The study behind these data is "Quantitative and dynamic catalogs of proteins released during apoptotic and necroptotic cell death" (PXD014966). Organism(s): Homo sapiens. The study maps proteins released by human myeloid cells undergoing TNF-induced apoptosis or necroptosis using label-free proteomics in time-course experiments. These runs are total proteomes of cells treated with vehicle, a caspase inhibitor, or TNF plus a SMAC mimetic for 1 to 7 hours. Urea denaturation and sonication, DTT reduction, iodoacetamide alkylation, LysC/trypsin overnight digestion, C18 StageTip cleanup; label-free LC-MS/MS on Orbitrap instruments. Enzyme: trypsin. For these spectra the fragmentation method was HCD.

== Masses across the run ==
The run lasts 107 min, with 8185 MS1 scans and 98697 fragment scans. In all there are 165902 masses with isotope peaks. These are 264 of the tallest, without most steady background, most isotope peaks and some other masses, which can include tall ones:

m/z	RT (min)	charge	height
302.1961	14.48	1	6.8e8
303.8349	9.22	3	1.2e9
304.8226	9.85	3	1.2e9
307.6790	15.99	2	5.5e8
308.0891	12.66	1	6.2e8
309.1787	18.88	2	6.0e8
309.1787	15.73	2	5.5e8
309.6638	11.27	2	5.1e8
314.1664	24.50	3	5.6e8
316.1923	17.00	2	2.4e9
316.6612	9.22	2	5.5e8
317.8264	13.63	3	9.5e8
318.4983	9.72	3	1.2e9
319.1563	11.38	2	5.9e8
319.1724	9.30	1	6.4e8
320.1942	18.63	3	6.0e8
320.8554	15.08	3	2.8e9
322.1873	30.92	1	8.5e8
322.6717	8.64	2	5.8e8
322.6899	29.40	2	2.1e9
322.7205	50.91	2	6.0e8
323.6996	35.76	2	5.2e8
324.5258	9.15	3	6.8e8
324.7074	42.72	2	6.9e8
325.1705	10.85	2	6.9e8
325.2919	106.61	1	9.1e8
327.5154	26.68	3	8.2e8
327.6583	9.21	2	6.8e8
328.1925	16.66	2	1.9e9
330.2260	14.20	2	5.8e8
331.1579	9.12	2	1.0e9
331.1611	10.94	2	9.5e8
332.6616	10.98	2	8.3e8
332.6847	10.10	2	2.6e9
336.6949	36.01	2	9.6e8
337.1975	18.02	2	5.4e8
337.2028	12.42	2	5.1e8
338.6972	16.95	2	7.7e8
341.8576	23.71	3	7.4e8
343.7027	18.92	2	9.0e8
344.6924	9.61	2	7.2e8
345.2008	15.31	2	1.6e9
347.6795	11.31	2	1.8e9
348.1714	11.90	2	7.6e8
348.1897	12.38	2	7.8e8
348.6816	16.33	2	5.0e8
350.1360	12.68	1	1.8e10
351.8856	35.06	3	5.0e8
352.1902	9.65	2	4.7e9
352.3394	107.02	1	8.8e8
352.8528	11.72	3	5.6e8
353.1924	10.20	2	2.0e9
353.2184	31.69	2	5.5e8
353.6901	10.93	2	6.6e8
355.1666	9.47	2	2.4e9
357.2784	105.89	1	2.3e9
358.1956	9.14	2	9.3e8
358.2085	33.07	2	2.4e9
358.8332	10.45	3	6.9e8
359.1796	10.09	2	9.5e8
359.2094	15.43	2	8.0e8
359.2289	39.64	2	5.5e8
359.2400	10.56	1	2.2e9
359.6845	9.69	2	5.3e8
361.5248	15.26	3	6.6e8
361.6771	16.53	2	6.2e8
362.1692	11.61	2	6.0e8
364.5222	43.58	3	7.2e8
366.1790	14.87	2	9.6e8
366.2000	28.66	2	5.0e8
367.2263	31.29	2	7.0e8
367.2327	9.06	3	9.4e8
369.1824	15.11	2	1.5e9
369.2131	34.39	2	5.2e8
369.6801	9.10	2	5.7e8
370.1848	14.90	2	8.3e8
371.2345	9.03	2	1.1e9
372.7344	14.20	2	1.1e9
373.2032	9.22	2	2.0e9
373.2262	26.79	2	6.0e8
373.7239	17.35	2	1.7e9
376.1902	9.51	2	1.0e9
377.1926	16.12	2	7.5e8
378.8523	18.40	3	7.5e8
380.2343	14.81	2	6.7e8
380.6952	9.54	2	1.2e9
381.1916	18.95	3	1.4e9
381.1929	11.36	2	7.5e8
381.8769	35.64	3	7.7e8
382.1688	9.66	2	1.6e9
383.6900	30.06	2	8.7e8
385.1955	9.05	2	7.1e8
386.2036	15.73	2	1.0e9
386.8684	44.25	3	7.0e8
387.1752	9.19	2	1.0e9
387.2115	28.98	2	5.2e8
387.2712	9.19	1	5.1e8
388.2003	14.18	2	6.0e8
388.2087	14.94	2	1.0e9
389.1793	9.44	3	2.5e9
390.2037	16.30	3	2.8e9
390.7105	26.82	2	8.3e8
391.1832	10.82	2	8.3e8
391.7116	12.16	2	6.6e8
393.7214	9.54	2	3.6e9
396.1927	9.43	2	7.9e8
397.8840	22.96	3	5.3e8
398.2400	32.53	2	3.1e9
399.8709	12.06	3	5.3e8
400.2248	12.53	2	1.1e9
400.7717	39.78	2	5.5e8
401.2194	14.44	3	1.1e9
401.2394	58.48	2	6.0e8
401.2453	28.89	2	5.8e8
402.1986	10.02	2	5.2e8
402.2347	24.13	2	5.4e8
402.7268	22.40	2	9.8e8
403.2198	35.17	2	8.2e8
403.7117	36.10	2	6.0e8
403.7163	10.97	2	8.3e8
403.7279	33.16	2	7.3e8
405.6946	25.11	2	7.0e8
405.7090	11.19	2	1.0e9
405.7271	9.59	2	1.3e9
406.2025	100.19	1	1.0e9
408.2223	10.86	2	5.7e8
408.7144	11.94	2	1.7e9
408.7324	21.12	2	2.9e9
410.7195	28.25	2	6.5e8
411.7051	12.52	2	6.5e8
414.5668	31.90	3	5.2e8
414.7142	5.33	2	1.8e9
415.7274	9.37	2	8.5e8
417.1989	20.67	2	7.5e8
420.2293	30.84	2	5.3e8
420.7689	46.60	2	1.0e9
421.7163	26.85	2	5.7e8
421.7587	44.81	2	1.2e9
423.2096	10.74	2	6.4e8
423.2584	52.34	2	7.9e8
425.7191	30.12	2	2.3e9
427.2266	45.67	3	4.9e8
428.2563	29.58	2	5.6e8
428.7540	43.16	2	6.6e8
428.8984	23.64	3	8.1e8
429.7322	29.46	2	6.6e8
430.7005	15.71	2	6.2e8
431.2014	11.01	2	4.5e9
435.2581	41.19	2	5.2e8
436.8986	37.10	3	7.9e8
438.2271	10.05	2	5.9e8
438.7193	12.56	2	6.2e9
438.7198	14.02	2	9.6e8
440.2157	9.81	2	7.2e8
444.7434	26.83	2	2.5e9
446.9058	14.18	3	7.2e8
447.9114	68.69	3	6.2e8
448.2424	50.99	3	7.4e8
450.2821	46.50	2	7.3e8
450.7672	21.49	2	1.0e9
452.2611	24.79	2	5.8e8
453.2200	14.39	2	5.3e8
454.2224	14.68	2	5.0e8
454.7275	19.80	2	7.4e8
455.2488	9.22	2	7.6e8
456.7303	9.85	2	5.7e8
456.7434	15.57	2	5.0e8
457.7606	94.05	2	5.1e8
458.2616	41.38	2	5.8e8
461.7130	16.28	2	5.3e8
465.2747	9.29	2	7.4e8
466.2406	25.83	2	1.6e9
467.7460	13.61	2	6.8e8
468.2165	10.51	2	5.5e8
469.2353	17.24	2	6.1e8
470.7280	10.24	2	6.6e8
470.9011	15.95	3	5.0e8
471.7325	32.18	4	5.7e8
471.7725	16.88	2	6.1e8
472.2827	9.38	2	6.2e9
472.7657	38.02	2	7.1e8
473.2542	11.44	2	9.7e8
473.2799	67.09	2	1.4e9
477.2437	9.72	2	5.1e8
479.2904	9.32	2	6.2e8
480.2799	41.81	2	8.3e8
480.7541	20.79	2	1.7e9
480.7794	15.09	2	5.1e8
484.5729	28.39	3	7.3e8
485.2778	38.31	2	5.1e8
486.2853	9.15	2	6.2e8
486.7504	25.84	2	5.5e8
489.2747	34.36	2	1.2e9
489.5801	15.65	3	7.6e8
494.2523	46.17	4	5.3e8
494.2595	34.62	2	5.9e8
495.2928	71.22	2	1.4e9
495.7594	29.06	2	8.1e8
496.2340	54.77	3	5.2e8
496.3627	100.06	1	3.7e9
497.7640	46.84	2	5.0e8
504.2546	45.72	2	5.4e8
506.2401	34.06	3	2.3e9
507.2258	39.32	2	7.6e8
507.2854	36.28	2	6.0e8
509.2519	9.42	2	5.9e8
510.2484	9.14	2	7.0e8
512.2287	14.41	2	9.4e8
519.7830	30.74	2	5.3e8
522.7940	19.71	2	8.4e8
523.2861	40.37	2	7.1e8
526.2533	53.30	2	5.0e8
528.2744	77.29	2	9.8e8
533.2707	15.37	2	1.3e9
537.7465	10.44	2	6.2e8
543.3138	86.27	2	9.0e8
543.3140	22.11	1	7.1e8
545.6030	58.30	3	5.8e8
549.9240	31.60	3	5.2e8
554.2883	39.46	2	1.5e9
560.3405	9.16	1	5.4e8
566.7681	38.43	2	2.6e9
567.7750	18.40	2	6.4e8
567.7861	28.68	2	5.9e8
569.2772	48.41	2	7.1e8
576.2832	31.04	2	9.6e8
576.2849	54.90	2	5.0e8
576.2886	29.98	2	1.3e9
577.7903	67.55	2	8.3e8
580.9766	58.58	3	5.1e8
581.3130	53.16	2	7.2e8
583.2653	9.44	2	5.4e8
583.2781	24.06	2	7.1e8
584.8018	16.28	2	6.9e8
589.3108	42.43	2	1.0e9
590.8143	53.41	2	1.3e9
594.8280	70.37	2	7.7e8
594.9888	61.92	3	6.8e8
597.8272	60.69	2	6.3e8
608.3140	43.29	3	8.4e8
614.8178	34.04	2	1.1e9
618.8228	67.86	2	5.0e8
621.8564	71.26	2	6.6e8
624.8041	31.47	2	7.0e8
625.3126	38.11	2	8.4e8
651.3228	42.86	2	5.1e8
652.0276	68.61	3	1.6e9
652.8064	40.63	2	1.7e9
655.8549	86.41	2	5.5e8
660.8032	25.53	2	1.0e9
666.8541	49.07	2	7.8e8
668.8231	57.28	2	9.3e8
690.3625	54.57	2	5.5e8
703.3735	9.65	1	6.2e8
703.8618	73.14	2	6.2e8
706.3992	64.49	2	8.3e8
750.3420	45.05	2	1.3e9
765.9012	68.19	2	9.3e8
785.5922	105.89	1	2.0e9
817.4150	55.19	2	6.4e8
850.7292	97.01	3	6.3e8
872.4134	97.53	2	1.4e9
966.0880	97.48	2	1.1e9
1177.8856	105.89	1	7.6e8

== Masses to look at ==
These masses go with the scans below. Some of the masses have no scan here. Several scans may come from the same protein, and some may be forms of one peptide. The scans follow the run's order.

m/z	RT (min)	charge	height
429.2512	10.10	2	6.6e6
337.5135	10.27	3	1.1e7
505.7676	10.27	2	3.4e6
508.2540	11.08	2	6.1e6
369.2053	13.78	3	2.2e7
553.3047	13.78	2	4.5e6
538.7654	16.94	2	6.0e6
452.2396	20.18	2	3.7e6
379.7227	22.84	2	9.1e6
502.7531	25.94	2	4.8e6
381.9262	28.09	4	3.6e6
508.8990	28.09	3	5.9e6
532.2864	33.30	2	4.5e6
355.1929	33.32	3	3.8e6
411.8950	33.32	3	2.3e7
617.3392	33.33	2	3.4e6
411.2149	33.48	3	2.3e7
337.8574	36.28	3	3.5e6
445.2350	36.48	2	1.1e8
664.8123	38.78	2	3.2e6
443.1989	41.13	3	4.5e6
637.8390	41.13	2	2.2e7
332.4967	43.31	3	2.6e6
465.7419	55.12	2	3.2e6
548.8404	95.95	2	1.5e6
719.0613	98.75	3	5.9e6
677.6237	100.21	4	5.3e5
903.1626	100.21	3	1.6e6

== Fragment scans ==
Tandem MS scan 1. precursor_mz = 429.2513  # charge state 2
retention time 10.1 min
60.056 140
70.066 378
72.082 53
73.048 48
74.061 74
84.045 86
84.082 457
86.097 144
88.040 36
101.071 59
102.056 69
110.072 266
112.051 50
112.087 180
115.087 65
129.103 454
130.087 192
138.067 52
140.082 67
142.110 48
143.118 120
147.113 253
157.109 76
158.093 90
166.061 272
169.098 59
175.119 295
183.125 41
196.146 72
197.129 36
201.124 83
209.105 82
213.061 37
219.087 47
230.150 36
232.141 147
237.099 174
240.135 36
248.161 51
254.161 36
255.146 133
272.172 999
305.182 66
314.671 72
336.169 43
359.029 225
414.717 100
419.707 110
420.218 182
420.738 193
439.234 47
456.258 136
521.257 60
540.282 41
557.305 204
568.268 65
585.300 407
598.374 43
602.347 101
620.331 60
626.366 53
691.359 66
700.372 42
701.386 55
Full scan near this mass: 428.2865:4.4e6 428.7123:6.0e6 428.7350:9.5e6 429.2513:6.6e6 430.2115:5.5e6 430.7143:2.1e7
Peak identities:
585.30,y_5-NH3
175.12,y_1
420.74,precursor-NH3++
112.09,Imm-R-NH3
232.14,y_2
86.10,Imm-L/I
158.09,y_1-NH3
84.05,Imm-E-H2O
157.11,y_1-H2O
102.06,Imm-E
101.07,Imm-Q
701.39,y_6
72.08,Imm-V
626.37,b_5
Sequence: RVIQEGR
Est. probability: 0.80
Other contenders: none of these (confidence 0.20)
Source protein: AH receptor-interacting protein (AIP, O00170), if the peptide is right

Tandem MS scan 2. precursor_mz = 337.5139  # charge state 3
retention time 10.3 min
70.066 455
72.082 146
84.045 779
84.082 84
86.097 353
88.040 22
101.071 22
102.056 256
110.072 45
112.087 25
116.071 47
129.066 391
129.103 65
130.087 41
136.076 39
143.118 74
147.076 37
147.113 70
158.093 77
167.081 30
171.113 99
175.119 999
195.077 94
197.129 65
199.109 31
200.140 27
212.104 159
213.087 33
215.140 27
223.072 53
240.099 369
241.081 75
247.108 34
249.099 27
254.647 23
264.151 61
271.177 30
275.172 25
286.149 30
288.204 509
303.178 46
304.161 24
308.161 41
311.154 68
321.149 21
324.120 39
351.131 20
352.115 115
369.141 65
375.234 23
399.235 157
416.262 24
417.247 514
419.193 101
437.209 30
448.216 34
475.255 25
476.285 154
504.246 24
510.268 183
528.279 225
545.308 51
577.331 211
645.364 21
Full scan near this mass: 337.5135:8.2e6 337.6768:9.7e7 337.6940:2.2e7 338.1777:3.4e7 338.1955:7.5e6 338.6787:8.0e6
Peak identities:
84.05,Imm-E-H2O
102.06,Imm-E
72.08,Imm-V
84.08,Imm-K-NH3
147.11,y_1
129.10,y_1-H2O
110.07,Imm-H
130.09,y_1-NH3
437.21,b_4
200.14,y_2-H2O
475.26,y_5
275.17,y_3
304.16,b_6++
645.36,y_7
Sequence: VEHAVAEGAK
Est. probability: 0.90
Other contenders: none close
Source protein: Serine/threonine-protein kinase N1 (PKN1, Q16512)

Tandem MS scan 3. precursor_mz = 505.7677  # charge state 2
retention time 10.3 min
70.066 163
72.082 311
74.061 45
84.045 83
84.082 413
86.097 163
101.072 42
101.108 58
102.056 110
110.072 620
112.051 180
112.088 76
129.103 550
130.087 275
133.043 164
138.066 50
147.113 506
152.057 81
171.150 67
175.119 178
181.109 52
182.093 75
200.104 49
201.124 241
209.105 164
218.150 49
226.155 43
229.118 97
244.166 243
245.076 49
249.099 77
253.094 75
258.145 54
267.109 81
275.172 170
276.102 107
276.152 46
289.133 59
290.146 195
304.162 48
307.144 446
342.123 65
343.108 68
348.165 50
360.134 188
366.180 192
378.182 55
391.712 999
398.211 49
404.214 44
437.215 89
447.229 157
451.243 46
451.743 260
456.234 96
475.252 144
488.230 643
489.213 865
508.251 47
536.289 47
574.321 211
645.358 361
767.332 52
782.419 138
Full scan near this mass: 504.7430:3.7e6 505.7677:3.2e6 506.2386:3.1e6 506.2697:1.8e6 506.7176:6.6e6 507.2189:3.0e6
The same neutral mass as scan 2, in a different charge state and at about the same time. Recurring here: scan 2's b_4, b_6++, y_1, y_3, y_5 and y_7.
Peak identities:
391.71,y_8++
110.07,Imm-H
129.10,y_1-H2O
147.11,y_1
84.08,Imm-K-NH3
645.36,y_7
72.08,Imm-V
130.09,y_1-NH3
201.12,a_2
574.32,y_6
366.18,b_3
275.17,y_3
209.11,int(HA)
447.23,y_9-H2O++
475.25,y_5
782.42,y_8
102.06,Imm-E
229.12,b_2
456.23,y_9++
437.22,b_4
84.05,Imm-E-H2O
267.11,int(EH)
249.10,int(EH-H2O)
101.11,Imm-K
258.15,y_3-NH3
181.11,int(HA-CO)
348.17,b_3-H2O
218.15,y_2
304.16,b_6++
536.29,b_5
404.21,y_4
Sequence: VEHAVAEGAK
Est. probability: 0.99
Other contenders: none close
Source protein: Serine/threonine-protein kinase N1 (PKN1, Q16512)

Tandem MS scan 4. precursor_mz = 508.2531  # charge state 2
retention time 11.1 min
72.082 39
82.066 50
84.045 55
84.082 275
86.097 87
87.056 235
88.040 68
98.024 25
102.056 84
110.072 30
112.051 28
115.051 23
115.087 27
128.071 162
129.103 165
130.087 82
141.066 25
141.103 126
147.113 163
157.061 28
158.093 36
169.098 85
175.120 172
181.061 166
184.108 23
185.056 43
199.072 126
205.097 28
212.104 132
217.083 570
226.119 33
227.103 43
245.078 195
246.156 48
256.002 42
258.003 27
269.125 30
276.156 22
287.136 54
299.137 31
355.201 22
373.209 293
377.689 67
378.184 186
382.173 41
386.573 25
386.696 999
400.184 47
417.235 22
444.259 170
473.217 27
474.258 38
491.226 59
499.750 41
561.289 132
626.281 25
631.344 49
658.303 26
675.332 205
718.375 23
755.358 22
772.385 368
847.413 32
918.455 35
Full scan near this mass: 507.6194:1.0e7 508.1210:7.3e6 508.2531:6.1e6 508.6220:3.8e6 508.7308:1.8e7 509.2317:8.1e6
Peak identities:
84.08,Imm-K-NH3
129.10,y_1-H2O
147.11,y_1
141.10,a_2
169.10,b_2
102.06,Imm-E
130.09,y_1-NH3
84.05,Imm-E-H2O
631.34,y_6
918.46,y_9
847.41,y_8
718.38,y_7
Sequence: PAESPQSATK
Est. probability: 0.65
Other contenders: none of these (confidence 0.35)
Source protein: Zinc finger protein 318 (ZNF318, Q5VUA4), if the peptide is right

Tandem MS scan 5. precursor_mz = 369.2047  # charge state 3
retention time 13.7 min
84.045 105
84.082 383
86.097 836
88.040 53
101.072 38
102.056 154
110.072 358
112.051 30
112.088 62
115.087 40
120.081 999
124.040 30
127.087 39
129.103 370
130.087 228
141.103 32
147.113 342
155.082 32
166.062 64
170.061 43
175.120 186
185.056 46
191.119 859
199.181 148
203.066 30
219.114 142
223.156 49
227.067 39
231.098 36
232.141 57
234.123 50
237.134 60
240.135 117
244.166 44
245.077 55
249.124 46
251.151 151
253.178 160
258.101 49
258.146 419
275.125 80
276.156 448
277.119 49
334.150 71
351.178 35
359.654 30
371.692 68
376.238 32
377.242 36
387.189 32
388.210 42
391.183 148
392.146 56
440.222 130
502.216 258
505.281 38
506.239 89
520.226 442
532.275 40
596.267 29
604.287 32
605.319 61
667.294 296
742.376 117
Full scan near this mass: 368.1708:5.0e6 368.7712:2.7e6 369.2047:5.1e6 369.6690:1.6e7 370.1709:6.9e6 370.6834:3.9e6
Peak identities:
86.10,Imm-L/I
276.16,y_2
258.15,y_2-H2O
84.08,Imm-K-NH3
129.10,y_1-H2O
110.07,Imm-H
147.11,y_1
130.09,y_1-NH3
102.06,Imm-E
251.15,b_4++
199.18,a_2
440.22,y_7++
742.38,y_6
84.05,Imm-E-H2O
371.69,y_6++
605.32,y_5
388.21,int(LHH)
387.19,y_3-H2O
Sequence: LLHHVTEEK
Est. probability: 0.99
Other contenders: none close
Source protein: Ribonuclease H2 subunit B (RNASEH2B, Q5TBB1)

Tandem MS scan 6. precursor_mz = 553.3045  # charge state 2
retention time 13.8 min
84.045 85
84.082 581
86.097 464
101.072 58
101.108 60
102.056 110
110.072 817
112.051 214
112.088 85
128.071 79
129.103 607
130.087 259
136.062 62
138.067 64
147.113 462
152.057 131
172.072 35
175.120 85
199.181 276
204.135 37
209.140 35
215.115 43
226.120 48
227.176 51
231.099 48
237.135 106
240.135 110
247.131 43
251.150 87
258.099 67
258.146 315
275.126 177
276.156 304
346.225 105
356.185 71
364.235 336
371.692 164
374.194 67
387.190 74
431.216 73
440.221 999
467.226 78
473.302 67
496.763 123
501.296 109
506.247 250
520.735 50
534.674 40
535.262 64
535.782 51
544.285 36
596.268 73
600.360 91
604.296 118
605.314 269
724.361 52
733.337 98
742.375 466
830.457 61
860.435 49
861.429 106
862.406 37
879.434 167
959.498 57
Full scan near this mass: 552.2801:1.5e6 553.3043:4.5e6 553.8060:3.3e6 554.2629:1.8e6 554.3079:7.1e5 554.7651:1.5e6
The same neutral mass as scan 5, at another charge and at about the same time. The peaks in common include scan 5's b_4++, y_1, y_2, y_5, y_6, y_6++ and y_7++.
Peak identities:
440.22,y_7++
110.07,Imm-H
129.10,y_1-H2O
84.08,Imm-K-NH3
742.38,y_6
86.10,Imm-L/I
147.11,y_1
364.24,b_3
258.15,y_2-H2O
276.16,y_2
199.18,a_2
605.31,y_5
130.09,y_1-NH3
506.25,y_4
275.13,int(HH)
879.43,y_7
371.69,y_6++
496.76,y_8++
102.06,Imm-E
501.30,b_4
861.43,y_7-H2O
237.14,int(HV)
346.23,b_3-H2O
600.36,b_5
251.15,b_4++
84.05,Imm-E-H2O
467.23,int(HVTE)
387.19,y_3-H2O
431.22,y_7-H2O++
374.19,int(HHV)
473.30,a_4
830.46,b_7
101.11,Imm-K
959.50,b_8
724.36,y_6-H2O
227.18,b_2
231.10,int(TE)
247.13,int(HH-CO)
862.41,y_7-NH3
209.14,int(HV-CO)
Sequence: LLHHVTEEK
Est. probability: 0.99
Other contenders: none close
Source protein: Ribonuclease H2 subunit B (RNASEH2B, Q5TBB1)

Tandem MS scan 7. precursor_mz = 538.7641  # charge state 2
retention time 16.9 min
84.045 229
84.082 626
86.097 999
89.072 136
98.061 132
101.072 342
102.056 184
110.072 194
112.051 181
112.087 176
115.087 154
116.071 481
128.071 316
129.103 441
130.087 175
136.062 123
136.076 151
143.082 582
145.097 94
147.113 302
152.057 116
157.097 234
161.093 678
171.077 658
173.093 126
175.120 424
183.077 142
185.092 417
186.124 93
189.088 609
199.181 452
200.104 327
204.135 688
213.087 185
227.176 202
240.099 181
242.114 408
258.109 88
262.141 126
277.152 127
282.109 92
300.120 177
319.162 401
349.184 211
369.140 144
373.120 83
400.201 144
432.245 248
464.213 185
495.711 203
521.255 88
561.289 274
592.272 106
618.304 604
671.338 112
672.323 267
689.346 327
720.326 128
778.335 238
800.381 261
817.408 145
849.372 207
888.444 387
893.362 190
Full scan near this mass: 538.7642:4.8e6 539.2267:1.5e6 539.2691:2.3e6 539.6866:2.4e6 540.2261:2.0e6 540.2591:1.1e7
Peak identities:
86.10,Imm-L/I
204.14,y_2
161.09,a_2
171.08,b_2-H2O
84.08,Imm-K-NH3
189.09,b_2
129.10,y_1-H2O
242.11,b_3-H2O
319.16,y_3
888.44,y_8
101.07,Imm-Q
200.10,int(AQ)
689.35,y_6
147.11,y_1
561.29,y_5
672.32,y_6-NH3
800.38,y_7-NH3
432.25,y_4
84.05,Imm-E-H2O
102.06,Imm-E
240.10,int(QE-H2O)
130.09,y_1-NH3
817.41,y_7
400.20,y_7-H2O++
173.09,int(TA)
671.34,y_6-H2O
145.10,int(TA-CO)
186.12,y_2-H2O
258.11,int(QE)
Sequence: STAQQELDGK
Est. probability: 0.99
Other contenders: none close
Source protein: Coatomer subunit beta' (COPB2, P35606)

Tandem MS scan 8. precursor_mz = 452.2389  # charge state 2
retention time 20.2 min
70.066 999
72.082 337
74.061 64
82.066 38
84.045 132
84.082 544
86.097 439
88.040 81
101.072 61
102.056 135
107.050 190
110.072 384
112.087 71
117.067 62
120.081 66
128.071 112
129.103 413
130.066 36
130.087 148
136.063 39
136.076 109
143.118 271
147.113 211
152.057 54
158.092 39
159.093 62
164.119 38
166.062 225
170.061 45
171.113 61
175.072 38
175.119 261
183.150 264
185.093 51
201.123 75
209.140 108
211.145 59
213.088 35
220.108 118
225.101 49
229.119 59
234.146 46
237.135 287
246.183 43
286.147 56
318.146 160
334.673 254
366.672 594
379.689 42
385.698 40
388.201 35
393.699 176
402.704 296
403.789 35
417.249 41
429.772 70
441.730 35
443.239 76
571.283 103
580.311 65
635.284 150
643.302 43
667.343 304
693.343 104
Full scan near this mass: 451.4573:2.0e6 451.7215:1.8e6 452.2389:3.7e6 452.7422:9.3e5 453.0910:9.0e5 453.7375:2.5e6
Peak identities:
86.10,Imm-L/I
110.07,Imm-H
72.08,Imm-V
667.34,y_5
402.70,y_6++
237.14,b_2
175.12,y_1
393.70,y_6-H2O++
102.06,Imm-E
84.05,Imm-E-H2O
136.08,Imm-Y
209.14,a_2
443.24,precursor-H2O++
112.09,Imm-R-NH3
580.31,y_4
417.25,y_3
158.09,y_1-NH3
Sequence: VHSYLER
Est. probability: 0.99
Other contenders: none close
Source protein: Lysine-specific histone demethylase 1A (KDM1A, O60341)

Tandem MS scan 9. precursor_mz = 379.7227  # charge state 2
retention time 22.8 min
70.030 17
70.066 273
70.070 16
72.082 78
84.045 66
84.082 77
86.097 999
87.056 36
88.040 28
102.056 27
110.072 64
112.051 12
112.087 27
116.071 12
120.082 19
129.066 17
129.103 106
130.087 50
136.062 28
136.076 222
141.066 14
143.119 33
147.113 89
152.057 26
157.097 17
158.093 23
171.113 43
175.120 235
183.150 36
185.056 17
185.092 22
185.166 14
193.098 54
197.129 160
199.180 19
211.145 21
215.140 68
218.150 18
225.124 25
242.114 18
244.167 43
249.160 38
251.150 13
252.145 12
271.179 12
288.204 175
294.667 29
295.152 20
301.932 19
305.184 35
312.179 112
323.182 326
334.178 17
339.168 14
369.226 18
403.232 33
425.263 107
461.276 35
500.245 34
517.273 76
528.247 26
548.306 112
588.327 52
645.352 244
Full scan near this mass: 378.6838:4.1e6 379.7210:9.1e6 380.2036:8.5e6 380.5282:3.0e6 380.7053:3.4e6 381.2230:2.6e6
Peak identities:
86.10,Imm-L/I
323.18,y_7++
70.07,Imm-P
645.35,y_7
548.31,y_6
129.10,y_1-H2O
147.11,y_1
72.08,Imm-V
84.08,Imm-K-NH3
130.09,y_1-NH3
183.15,a_2
461.28,y_5
305.18,y_3
185.09,int(PS)
211.15,b_2
242.11,int(PSG)
218.15,y_2
157.10,int(GV)
Sequence: LPSGVSAK
Est. probability: 0.80
Other contenders: none of these (confidence 0.20)
Source protein: RRP12-like protein (RRP12, Q5JTH9), if the peptide is right

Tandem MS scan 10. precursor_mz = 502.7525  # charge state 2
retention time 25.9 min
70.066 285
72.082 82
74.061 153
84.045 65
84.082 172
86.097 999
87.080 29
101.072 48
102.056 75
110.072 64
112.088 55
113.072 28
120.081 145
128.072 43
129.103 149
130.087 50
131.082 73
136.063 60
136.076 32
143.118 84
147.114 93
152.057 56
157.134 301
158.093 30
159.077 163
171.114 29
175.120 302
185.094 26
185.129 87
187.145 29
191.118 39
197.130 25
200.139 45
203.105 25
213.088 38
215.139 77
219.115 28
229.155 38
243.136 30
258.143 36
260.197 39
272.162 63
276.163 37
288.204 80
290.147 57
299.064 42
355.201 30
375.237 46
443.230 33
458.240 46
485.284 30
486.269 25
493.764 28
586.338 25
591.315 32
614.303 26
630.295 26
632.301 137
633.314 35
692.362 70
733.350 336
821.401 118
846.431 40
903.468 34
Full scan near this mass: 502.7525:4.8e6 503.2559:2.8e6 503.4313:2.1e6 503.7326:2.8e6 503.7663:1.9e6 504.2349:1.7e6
Peak identities:
86.10,Imm-L/I
733.35,y_6
175.12,y_1
159.08,b_2
74.06,a_1
632.30,y_5
143.12,int(GL-CO)
72.08,Imm-V
215.14,int(LT)
102.06,Imm-E
131.08,a_2
84.05,Imm-E-H2O
272.16,b_3
290.15,y_2
112.09,Imm-R-NH3
846.43,y_7
443.23,y_8-H2O++
158.09,y_1-NH3
355.20,b_4-H2O
187.15,int(LT-CO)
171.11,int(GL)
197.13,int(LT-H2O)
Sequence: TGLTENVDR
Est. probability: 0.99
Other contenders: none close
Source protein: Zinc finger protein 318 (ZNF318, Q5VUA4)

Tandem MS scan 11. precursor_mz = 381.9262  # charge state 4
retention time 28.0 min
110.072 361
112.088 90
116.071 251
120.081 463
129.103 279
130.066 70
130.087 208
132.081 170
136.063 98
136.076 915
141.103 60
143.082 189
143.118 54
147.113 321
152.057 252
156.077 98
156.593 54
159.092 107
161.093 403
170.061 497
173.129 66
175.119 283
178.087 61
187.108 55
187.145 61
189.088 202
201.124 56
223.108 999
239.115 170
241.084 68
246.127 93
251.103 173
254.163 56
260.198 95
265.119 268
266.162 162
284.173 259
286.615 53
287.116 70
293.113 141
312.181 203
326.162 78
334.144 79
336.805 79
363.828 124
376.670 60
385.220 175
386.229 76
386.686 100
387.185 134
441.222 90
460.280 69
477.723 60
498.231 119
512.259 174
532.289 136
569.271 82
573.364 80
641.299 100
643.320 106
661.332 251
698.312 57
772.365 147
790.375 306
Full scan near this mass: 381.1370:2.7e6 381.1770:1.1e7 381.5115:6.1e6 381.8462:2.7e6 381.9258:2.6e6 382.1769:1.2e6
Peak identities:
110.07,Imm-H
175.12,y_1
312.18,y_2
512.26,y_4
159.09,Imm-W
641.30,y_5
112.09,Imm-R-NH3
441.22,y_3
334.14,b_5-NH3++
326.16,b_2-NH3
376.67,y_6-H2O++
156.59,y_2++
Sequence: WRPEDAEEAEHR
Est. probability: 0.90
Other contenders: none close
Source protein: Histone RNA hairpin-binding protein (SLBP, Q14493)
Probably co-isolated: TSYEEFTHK/3 at m/z 381.18, with y_1 147.11, b_2 189.09, y_2 284.17, y_3 385.22, y_4 532.29, y_5 661.33, y_6 790.38

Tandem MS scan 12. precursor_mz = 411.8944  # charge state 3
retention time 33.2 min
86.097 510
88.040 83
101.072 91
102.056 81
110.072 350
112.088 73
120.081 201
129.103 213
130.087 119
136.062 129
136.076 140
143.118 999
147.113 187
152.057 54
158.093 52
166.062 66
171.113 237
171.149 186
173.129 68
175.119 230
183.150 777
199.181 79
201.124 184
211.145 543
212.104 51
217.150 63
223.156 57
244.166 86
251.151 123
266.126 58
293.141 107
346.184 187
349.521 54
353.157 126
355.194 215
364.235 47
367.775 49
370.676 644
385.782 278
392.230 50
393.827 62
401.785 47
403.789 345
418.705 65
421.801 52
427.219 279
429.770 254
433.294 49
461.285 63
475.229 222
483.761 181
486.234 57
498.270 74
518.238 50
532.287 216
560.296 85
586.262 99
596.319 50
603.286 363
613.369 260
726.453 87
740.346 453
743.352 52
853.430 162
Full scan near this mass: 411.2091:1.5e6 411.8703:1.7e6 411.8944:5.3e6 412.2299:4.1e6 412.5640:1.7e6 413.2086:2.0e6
Peak identities:
143.12,a_2
183.15,int(PL-CO)
370.68,y_6++
211.15,int(PL)
86.10,Imm-L/I
740.35,y_6
603.29,y_5
110.07,Imm-H
427.22,y_7++
171.11,b_2
175.12,y_1
475.23,y_4
532.29,y_9++
355.19,y_9+++
346.18,y_3
483.76,y_8++
853.43,y_7
251.15,int(IH)
293.14,y_5-H2O++
586.26,y_5-NH3
101.07,Imm-Q
102.06,Imm-E
112.09,Imm-R-NH3
418.71,y_7-NH3++
461.29,int(PLIH)
266.13,int(HQ)
223.16,int(IH-CO)
158.09,y_1-NH3
364.24,int(LIH)
Sequence: AVPLIHQEGNR
Est. probability: 0.99
Other contenders: none close
Source protein: AH receptor-interacting protein (AIP, O00170)

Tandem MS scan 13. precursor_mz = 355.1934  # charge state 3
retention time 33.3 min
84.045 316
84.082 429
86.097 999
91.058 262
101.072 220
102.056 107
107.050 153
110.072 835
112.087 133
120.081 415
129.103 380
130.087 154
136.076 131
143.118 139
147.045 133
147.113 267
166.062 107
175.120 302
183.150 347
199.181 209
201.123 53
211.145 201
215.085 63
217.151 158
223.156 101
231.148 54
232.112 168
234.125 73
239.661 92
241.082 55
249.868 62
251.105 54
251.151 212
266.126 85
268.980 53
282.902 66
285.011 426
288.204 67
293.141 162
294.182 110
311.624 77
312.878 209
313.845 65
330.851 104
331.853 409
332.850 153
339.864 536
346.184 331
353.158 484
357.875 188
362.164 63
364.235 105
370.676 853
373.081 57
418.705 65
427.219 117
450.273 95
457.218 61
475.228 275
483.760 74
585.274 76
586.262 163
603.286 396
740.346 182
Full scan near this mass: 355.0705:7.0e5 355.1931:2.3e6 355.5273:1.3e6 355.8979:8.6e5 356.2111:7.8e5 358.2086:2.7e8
Against scan 12, this peptide measures about 170.10 Da lighter. The two peak together, so the shorter may have broken off the longer in the ion source. Shared peaks include scan 12's y_1, y_3, y_4, y_5, y_6, y_6++, y_7++ and y_8++.
Peak identities:
86.10,Imm-L/I
370.68,y_6++
110.07,Imm-H
603.29,y_5
183.15,a_2
346.18,y_3
84.05,Imm-E-H2O
175.12,y_1
475.23,y_4
101.07,Imm-Q
251.15,int(IH)
211.15,b_2
740.35,y_6
586.26,y_5-NH3
293.14,y_5-H2O++
112.09,Imm-R-NH3
427.22,y_7++
102.06,Imm-E
364.24,int(LIH)
223.16,int(IH-CO)
266.13,int(HQ)
585.27,y_5-H2O
483.76,y_8++
418.71,y_7-NH3++
362.16,y_6-NH3++
457.22,y_4-H2O
231.15,b_4++
Sequence: PLIHQEGNR
Est. probability: 0.99
Other contenders: none close
Source protein: AH receptor-interacting protein (AIP, O00170)

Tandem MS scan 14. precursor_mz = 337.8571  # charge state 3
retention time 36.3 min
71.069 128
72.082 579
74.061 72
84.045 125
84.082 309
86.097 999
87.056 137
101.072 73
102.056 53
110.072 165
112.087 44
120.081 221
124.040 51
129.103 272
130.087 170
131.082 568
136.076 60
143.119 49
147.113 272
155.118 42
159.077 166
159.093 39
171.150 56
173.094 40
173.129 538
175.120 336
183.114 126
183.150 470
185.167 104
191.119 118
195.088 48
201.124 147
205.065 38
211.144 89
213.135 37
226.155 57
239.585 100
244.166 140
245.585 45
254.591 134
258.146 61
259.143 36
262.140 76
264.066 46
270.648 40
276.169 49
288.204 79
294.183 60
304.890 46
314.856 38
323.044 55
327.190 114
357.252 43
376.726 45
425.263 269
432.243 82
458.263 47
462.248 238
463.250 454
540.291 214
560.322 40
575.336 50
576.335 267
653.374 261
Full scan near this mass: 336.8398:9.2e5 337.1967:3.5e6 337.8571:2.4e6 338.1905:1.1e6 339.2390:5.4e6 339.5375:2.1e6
Peak identities:
86.10,Imm-L/I
72.08,Imm-V
131.08,a_2
175.12,y_1
425.26,y_3
653.37,y_5
540.29,y_4
159.08,b_2
110.07,Imm-H
327.19,y_5++
288.20,y_2
74.06,Imm-T
376.73,y_6++
112.09,Imm-R-NH3
270.65,y_4++
213.14,y_3++
Sequence: SATVIDHLR
Est. probability: 0.99
Other contenders: none close
Source protein: Dimethyladenosine transferase 2, mitochondrial (TFB2M, Q9H5Q4)

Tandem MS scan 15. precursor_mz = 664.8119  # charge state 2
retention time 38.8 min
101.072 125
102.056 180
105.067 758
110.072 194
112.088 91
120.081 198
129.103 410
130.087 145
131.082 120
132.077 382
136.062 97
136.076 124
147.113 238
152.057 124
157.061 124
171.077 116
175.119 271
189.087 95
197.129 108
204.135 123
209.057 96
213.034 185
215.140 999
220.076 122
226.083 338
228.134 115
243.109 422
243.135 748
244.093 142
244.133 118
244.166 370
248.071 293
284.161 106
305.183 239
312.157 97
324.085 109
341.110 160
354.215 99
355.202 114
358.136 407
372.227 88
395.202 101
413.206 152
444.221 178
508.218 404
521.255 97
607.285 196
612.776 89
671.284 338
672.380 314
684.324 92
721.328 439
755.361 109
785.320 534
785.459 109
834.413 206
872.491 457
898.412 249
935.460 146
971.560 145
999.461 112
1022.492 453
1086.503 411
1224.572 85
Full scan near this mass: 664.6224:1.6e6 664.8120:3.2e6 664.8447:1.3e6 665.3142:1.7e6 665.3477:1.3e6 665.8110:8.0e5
Peak identities:
215.14,a_2
243.14,b_2
785.32,y_6
1022.49,y_9-CH4SO
721.33,y_6-CH4SO
508.22,y_4
671.28,y_5
175.12,y_1
898.41,y_7
834.41,y_7-CH4SO
607.29,y_5-CH4SO
102.06,Imm-E
444.22,y_4-CH4SO
413.21,b_4-H2O
935.46,y_8-CH4SO
136.08,Imm-Y
999.46,y_8
312.16,b_3-H2O
112.09,Imm-R-NH3
Sequence: LESTLNYGM(ox)ER
Est. probability: 0.99
Other contenders: none close
Source protein: Coatomer subunit beta' (COPB2, P35606)
Probably co-isolated: SC(cam)SGVEFSTSGHAYTDTGK/3 at m/z 664.29, with y_1 147.11, y_2 204.14, b_2 248.07, y_3 305.18, y_5 521.26, y_6 684.32, y_7 755.36

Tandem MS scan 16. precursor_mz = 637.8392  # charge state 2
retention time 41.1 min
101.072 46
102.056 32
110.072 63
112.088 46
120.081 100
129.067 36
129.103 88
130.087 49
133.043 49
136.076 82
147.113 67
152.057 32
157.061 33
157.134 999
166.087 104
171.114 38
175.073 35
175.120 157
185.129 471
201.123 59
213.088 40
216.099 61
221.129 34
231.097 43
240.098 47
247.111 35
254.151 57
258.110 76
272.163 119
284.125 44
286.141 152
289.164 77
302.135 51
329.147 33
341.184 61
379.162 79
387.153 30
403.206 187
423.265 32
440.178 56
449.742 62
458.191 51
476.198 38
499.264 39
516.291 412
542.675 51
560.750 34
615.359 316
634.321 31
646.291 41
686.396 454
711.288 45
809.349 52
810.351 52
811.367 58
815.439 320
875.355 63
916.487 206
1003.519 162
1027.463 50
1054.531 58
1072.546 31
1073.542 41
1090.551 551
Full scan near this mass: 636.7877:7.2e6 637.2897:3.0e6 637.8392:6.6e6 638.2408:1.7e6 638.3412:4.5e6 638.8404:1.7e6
Peak identities:
157.13,a_2
1090.55,y_10
185.13,b_2
686.40,y_6
516.29,y_4
815.44,y_7
615.36,y_5
916.49,y_8
403.21,y_3
1003.52,y_9
175.12,y_1
272.16,b_3
289.16,y_2
449.74,y_8-H2O++
341.18,b_4-H2O
201.12,int(IS)
254.15,b_3-H2O
302.14,int(TEA)
112.09,Imm-R-NH3
284.13,int(TEA-H2O)
231.10,int(TE)
1073.54,y_10-H2O 13C
213.09,int(TE-H2O)
499.26,y_4-NH3
171.11,int(AV)
175.07,int(SS)
157.06,int(SS-H2O)
102.06,Imm-E
1072.55,y_10-H2O
Sequence: AISSTEAVLNNR
Est. probability: 0.99
Other contenders: none close
Source protein: RNA-binding protein 26 (RBM26, Q5T8P6) (or a close relative)

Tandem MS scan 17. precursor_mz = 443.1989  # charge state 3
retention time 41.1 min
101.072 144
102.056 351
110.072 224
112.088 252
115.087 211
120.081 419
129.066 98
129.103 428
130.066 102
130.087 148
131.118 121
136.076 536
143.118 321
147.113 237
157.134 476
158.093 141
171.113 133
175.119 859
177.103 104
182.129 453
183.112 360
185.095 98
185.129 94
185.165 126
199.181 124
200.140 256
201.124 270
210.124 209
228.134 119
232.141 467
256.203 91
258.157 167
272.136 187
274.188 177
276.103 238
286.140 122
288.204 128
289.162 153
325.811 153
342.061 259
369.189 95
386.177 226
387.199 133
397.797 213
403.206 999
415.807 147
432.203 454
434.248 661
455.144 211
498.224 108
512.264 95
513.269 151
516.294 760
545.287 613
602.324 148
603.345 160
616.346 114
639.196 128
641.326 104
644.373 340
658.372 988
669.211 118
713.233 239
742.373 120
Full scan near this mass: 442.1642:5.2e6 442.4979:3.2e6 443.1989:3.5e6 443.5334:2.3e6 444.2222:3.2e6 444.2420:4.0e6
Relative to scan 16, this peptide measures about 52.91 Da heavier. Shared peaks include scan 16's b_2, y_1, y_2, y_3 and y_4.
Peak identities:
403.21,y_3
175.12,y_1
516.29,y_4
157.13,a_2
112.09,Imm-R-NH3
713.23,b_7
386.18,y_3-NH3
272.14,y_2-NH3
289.16,y_2
158.09,y_1-NH3
185.13,b_2
Sequence: AISSTEAVLNNR and an iron(III) ion in place of three protons (+52.911 Da), position not fixed by the fragments
Est. probability: 0.90
Other contenders: none close
Source protein: RNA-binding protein 26 (RBM26, Q5T8P6) (or a close relative)

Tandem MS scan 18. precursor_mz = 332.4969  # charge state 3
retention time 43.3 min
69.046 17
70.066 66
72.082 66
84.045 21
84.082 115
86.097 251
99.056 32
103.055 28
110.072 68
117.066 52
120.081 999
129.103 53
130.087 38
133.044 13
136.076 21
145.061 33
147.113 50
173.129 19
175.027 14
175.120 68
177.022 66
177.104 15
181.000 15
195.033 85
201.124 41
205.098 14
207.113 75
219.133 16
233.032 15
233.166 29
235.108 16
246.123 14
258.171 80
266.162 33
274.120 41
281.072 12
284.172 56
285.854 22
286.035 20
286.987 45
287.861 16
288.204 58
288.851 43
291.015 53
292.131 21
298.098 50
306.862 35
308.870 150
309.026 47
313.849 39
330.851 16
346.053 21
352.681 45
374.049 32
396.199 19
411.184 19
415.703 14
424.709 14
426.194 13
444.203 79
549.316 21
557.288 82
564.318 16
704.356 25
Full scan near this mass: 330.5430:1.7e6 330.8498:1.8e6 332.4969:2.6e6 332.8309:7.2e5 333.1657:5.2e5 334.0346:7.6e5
Peak identities:
120.08,Imm-F
86.10,Imm-L/I
84.08,Imm-K-NH3
557.29,y_4
444.20,y_3
207.11,int(SF-CO)
110.07,Imm-H
284.17,y_2
129.10,y_1-H2O
117.07,int(GS-CO)
147.11,y_1
298.10,int(C(cam)H)
352.68,y_5++
274.12,b_3-H2O
130.09,y_1-NH3
145.06,int(GS)
266.16,y_2-H2O
704.36,y_5
292.13,b_3
396.20,y_6++
411.18,int(LC(cam)H)
235.11,int(SF)
177.10,a_2
205.10,b_2
424.71,y_7++
415.70,y_7-H2O++
133.04,Imm-C(cam)
426.19,y_3-H2O
Sequence: FGSFLC(cam)HK
Est. probability: 0.99
Other contenders: none close
Source protein: Zinc finger protein 318 (ZNF318, Q5VUA4)

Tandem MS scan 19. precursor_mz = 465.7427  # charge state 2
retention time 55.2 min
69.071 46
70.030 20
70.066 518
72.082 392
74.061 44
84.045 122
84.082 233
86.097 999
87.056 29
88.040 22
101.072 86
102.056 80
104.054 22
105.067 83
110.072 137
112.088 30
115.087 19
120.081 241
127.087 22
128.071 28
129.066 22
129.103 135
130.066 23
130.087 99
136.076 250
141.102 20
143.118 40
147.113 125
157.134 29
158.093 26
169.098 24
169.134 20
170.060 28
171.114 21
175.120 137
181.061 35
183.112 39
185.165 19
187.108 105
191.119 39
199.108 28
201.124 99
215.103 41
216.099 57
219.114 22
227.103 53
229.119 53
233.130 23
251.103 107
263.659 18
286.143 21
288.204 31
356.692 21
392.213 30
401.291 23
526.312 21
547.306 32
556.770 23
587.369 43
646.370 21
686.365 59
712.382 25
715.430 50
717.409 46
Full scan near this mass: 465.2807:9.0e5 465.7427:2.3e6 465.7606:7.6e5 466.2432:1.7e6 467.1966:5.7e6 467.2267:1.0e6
Peak identities:
86.10,Imm-L/I
120.08,Imm-F
110.07,Imm-H
175.12,y_1
84.05,Imm-E-H2O
102.06,Imm-E
74.06,Imm-T
191.12,a_2
288.20,y_2
112.09,Imm-R-NH3
392.21,y_7++
158.09,y_1-NH3
712.38,y_6
219.11,b_2
526.31,y_4
356.69,y_6++
263.66,y_4++
Sequence: FAGEHTIR
Est. probability: 0.55
Other contenders: none of these (confidence 0.45)
Source protein: Lysine-specific histone demethylase 1A (KDM1A, O60341), if the peptide is right

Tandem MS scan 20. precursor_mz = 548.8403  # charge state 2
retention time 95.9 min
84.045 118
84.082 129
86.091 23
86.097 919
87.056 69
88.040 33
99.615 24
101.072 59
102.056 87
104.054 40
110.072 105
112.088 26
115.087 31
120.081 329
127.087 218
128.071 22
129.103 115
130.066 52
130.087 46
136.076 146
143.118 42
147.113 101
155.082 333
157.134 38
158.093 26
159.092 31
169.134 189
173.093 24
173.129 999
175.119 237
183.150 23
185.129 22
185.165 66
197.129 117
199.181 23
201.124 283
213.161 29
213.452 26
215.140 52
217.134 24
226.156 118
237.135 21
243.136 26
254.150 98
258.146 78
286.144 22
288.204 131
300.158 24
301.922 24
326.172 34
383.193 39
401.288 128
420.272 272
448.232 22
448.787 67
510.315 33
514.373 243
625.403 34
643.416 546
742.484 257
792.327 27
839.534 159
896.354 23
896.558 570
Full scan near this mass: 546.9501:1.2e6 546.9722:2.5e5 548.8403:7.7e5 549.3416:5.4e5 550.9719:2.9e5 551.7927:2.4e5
Peak identities:
173.13,a_2
86.10,Imm-L/I
896.56,y_8
643.42,y_5
155.08,int(GP)
201.12,b_2
420.27,y_7++
742.48,y_6
514.37,y_4
175.12,y_1
127.09,int(GP-CO)
169.13,int(PV-CO)
839.53,y_7
288.20,y_2
401.29,y_3
84.05,Imm-E-H2O
197.13,int(PV)
254.15,int(GPV)
102.06,Imm-E
258.15,b_3
448.79,y_8++
215.14,int(EL-CO)
383.19,int(GPVE)
326.17,int(PVE)
625.40,y_5-H2O
243.14,int(EL)
158.09,y_1-NH3
112.09,Imm-R-NH3
Sequence: SLGPVELLLR
Est. probability: 0.99
Other contenders: none close
Source protein: Serine/threonine-protein kinase N1 (PKN1, Q16512)

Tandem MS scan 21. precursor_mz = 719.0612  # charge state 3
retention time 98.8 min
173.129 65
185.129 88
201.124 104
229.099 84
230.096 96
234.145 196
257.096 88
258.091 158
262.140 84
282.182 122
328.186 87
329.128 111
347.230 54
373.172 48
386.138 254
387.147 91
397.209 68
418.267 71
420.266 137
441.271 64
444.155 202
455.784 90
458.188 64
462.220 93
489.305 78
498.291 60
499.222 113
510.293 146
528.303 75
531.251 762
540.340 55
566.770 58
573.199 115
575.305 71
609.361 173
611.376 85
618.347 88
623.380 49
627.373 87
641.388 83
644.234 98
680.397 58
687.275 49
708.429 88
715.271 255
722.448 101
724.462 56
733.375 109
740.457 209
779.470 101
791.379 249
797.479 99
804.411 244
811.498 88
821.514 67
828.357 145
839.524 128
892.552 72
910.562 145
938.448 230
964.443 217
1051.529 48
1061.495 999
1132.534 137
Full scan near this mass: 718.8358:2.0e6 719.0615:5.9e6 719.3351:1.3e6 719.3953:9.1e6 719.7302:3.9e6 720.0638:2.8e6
Peak identities:
1061.50,y_10
531.25,y_10++
804.41,y_8
964.44,y_9
740.46,b_7
444.16,int(PC(cam)AD)
234.15,y_2
258.09,int(PC(cam))
510.29,b_5-H2O
910.56,b_9
1132.53,y_11
839.52,b_8
282.18,b_3-H2O
573.20,int(PC(cam)ADE)
329.13,int(APC(cam))
733.38,y_7
201.12,b_2
722.45,b_7-H2O
644.23,int(PC(cam)ADEA)
230.10,int(PC(cam)-CO)
185.13,int(AL)
618.35,y_6
328.19,int(VLD)
641.39,b_6
489.31,y_5
528.30,b_5
892.55,b_9-H2O
418.27,y_4
821.51,b_8-H2O
173.13,a_2
441.27,int(VLDL)
566.77,y_11++
347.23,y_3
623.38,b_6-H2O
Sequence: LSVLDLVVALAPC(cam)ADEAAISK
Est. probability: 0.99
Other contenders: none close
Source protein: RRP12-like protein (RRP12, Q5JTH9)

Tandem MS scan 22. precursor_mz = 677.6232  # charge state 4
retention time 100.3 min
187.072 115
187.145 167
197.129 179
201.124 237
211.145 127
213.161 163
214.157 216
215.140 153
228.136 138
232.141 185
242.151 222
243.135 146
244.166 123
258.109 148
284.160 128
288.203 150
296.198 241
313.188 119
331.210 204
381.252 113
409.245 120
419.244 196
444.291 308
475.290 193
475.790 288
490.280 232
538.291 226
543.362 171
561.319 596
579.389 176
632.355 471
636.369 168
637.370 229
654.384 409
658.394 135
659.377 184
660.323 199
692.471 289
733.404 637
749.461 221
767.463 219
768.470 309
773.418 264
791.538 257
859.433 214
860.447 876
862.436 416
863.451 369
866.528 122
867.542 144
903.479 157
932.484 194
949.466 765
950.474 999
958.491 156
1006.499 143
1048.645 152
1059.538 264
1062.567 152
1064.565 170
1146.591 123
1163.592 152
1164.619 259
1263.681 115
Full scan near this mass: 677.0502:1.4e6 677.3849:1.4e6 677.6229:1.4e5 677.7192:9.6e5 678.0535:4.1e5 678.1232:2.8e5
Peak identities:
950.47,y_19-NH3++
860.45,y_8
444.29,y_4
692.47,b_7
773.42,y_7
791.54,b_8
331.21,y_3
232.14,y_2
579.39,b_6
543.36,y_5
1048.65,b_11
258.11,int(AGE)
228.14,int(VAG)
658.39,y_6
Sequence: APILLALVAGEAAGIMENISDDVIVGR
Est. probability: 0.90
Other contenders: none close
Source protein: Lysine-specific histone demethylase 1A (KDM1A, O60341)
Probably co-isolated: QLALEVIVTLSETAAAMLR/3 at m/z 677.05, with b_2 242.15, y_2 288.20, b_3 313.19, y_3 419.24, y_4 490.28, y_5 561.32, y_6 632.36, b_6 654.38, y_7 733.40, b_7 767.46, y_10 1062.57

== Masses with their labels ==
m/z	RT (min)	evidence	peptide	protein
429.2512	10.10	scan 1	RVIQEGR (uncertain)	AIP, if the peptide is right
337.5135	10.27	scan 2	VEHAVAEGAK	PKN1
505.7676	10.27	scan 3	VEHAVAEGAK	PKN1
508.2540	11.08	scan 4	PAESPQSATK (uncertain)	ZNF318, if the peptide is right
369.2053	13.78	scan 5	LLHHVTEEK	RNASEH2B
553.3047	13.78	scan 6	LLHHVTEEK	RNASEH2B
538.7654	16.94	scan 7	STAQQELDGK	COPB2
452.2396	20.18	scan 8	VHSYLER	KDM1A
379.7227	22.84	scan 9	LPSGVSAK (uncertain)	RRP12, if the peptide is right
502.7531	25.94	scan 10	TGLTENVDR	ZNF318
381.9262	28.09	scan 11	WRPEDAEEAEHR	SLBP
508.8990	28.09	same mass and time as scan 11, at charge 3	WRPEDAEEAEHR	SLBP
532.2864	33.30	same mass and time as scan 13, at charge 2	PLIHQEGNR	AIP
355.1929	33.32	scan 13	PLIHQEGNR	AIP
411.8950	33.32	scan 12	AVPLIHQEGNR	AIP
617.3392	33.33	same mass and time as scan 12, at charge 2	AVPLIHQEGNR	AIP
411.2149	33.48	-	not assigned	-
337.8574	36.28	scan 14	SATVIDHLR	TFB2M
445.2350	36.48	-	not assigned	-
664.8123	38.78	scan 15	LESTLNYGM(ox)ER	COPB2
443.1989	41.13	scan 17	AISSTEAVLNNR + an iron(III) ion in place of three protons (+52.911 Da) (site open)	RBM26 (or a close relative)
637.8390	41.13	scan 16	AISSTEAVLNNR	RBM26 (or a close relative)
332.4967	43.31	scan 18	FGSFLC(cam)HK	ZNF318
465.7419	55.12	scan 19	FAGEHTIR (uncertain)	KDM1A, if the peptide is right
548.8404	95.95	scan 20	SLGPVELLLR	PKN1
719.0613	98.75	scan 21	LSVLDLVVALAPC(cam)ADEAAISK	RRP12
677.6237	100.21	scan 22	APILLALVAGEAAGIMENISDDVIVGR	KDM1A
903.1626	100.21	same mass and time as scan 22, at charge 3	APILLALVAGEAAGIMENISDDVIVGR	KDM1A

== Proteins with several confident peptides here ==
- Scans 2, 3 and 20: 2 peptides of Serine/threonine-protein kinase N1 (PKN1, Q16512). These scans cover residues 69-78 and 224-233 of its 942 residues.
- Scans 7 and 15: 2 peptides of Coatomer subunit beta' (COPB2, P35606). These scans cover residues 263-273 and 847-856 of its 906 residues.
- Scans 8 and 22: 2 peptides of Lysine-specific histone demethylase 1A (KDM1A, O60341). These scans cover residues 252-258 and 700-726 of its 852 residues. Scan 19 may belong here too.
- Scans 10 and 18: 2 peptides of Zinc finger protein 318 (ZNF318, Q5VUA4). These scans cover residues 470-477 and 2107-2115 of its 2279 residues. Scan 4 may belong here too.
- Scans 12 and 13: 2 peptides of AH receptor-interacting protein (AIP, O00170). These scans cover residues 178-188 of its 330 residues. Scan 1 may belong here too.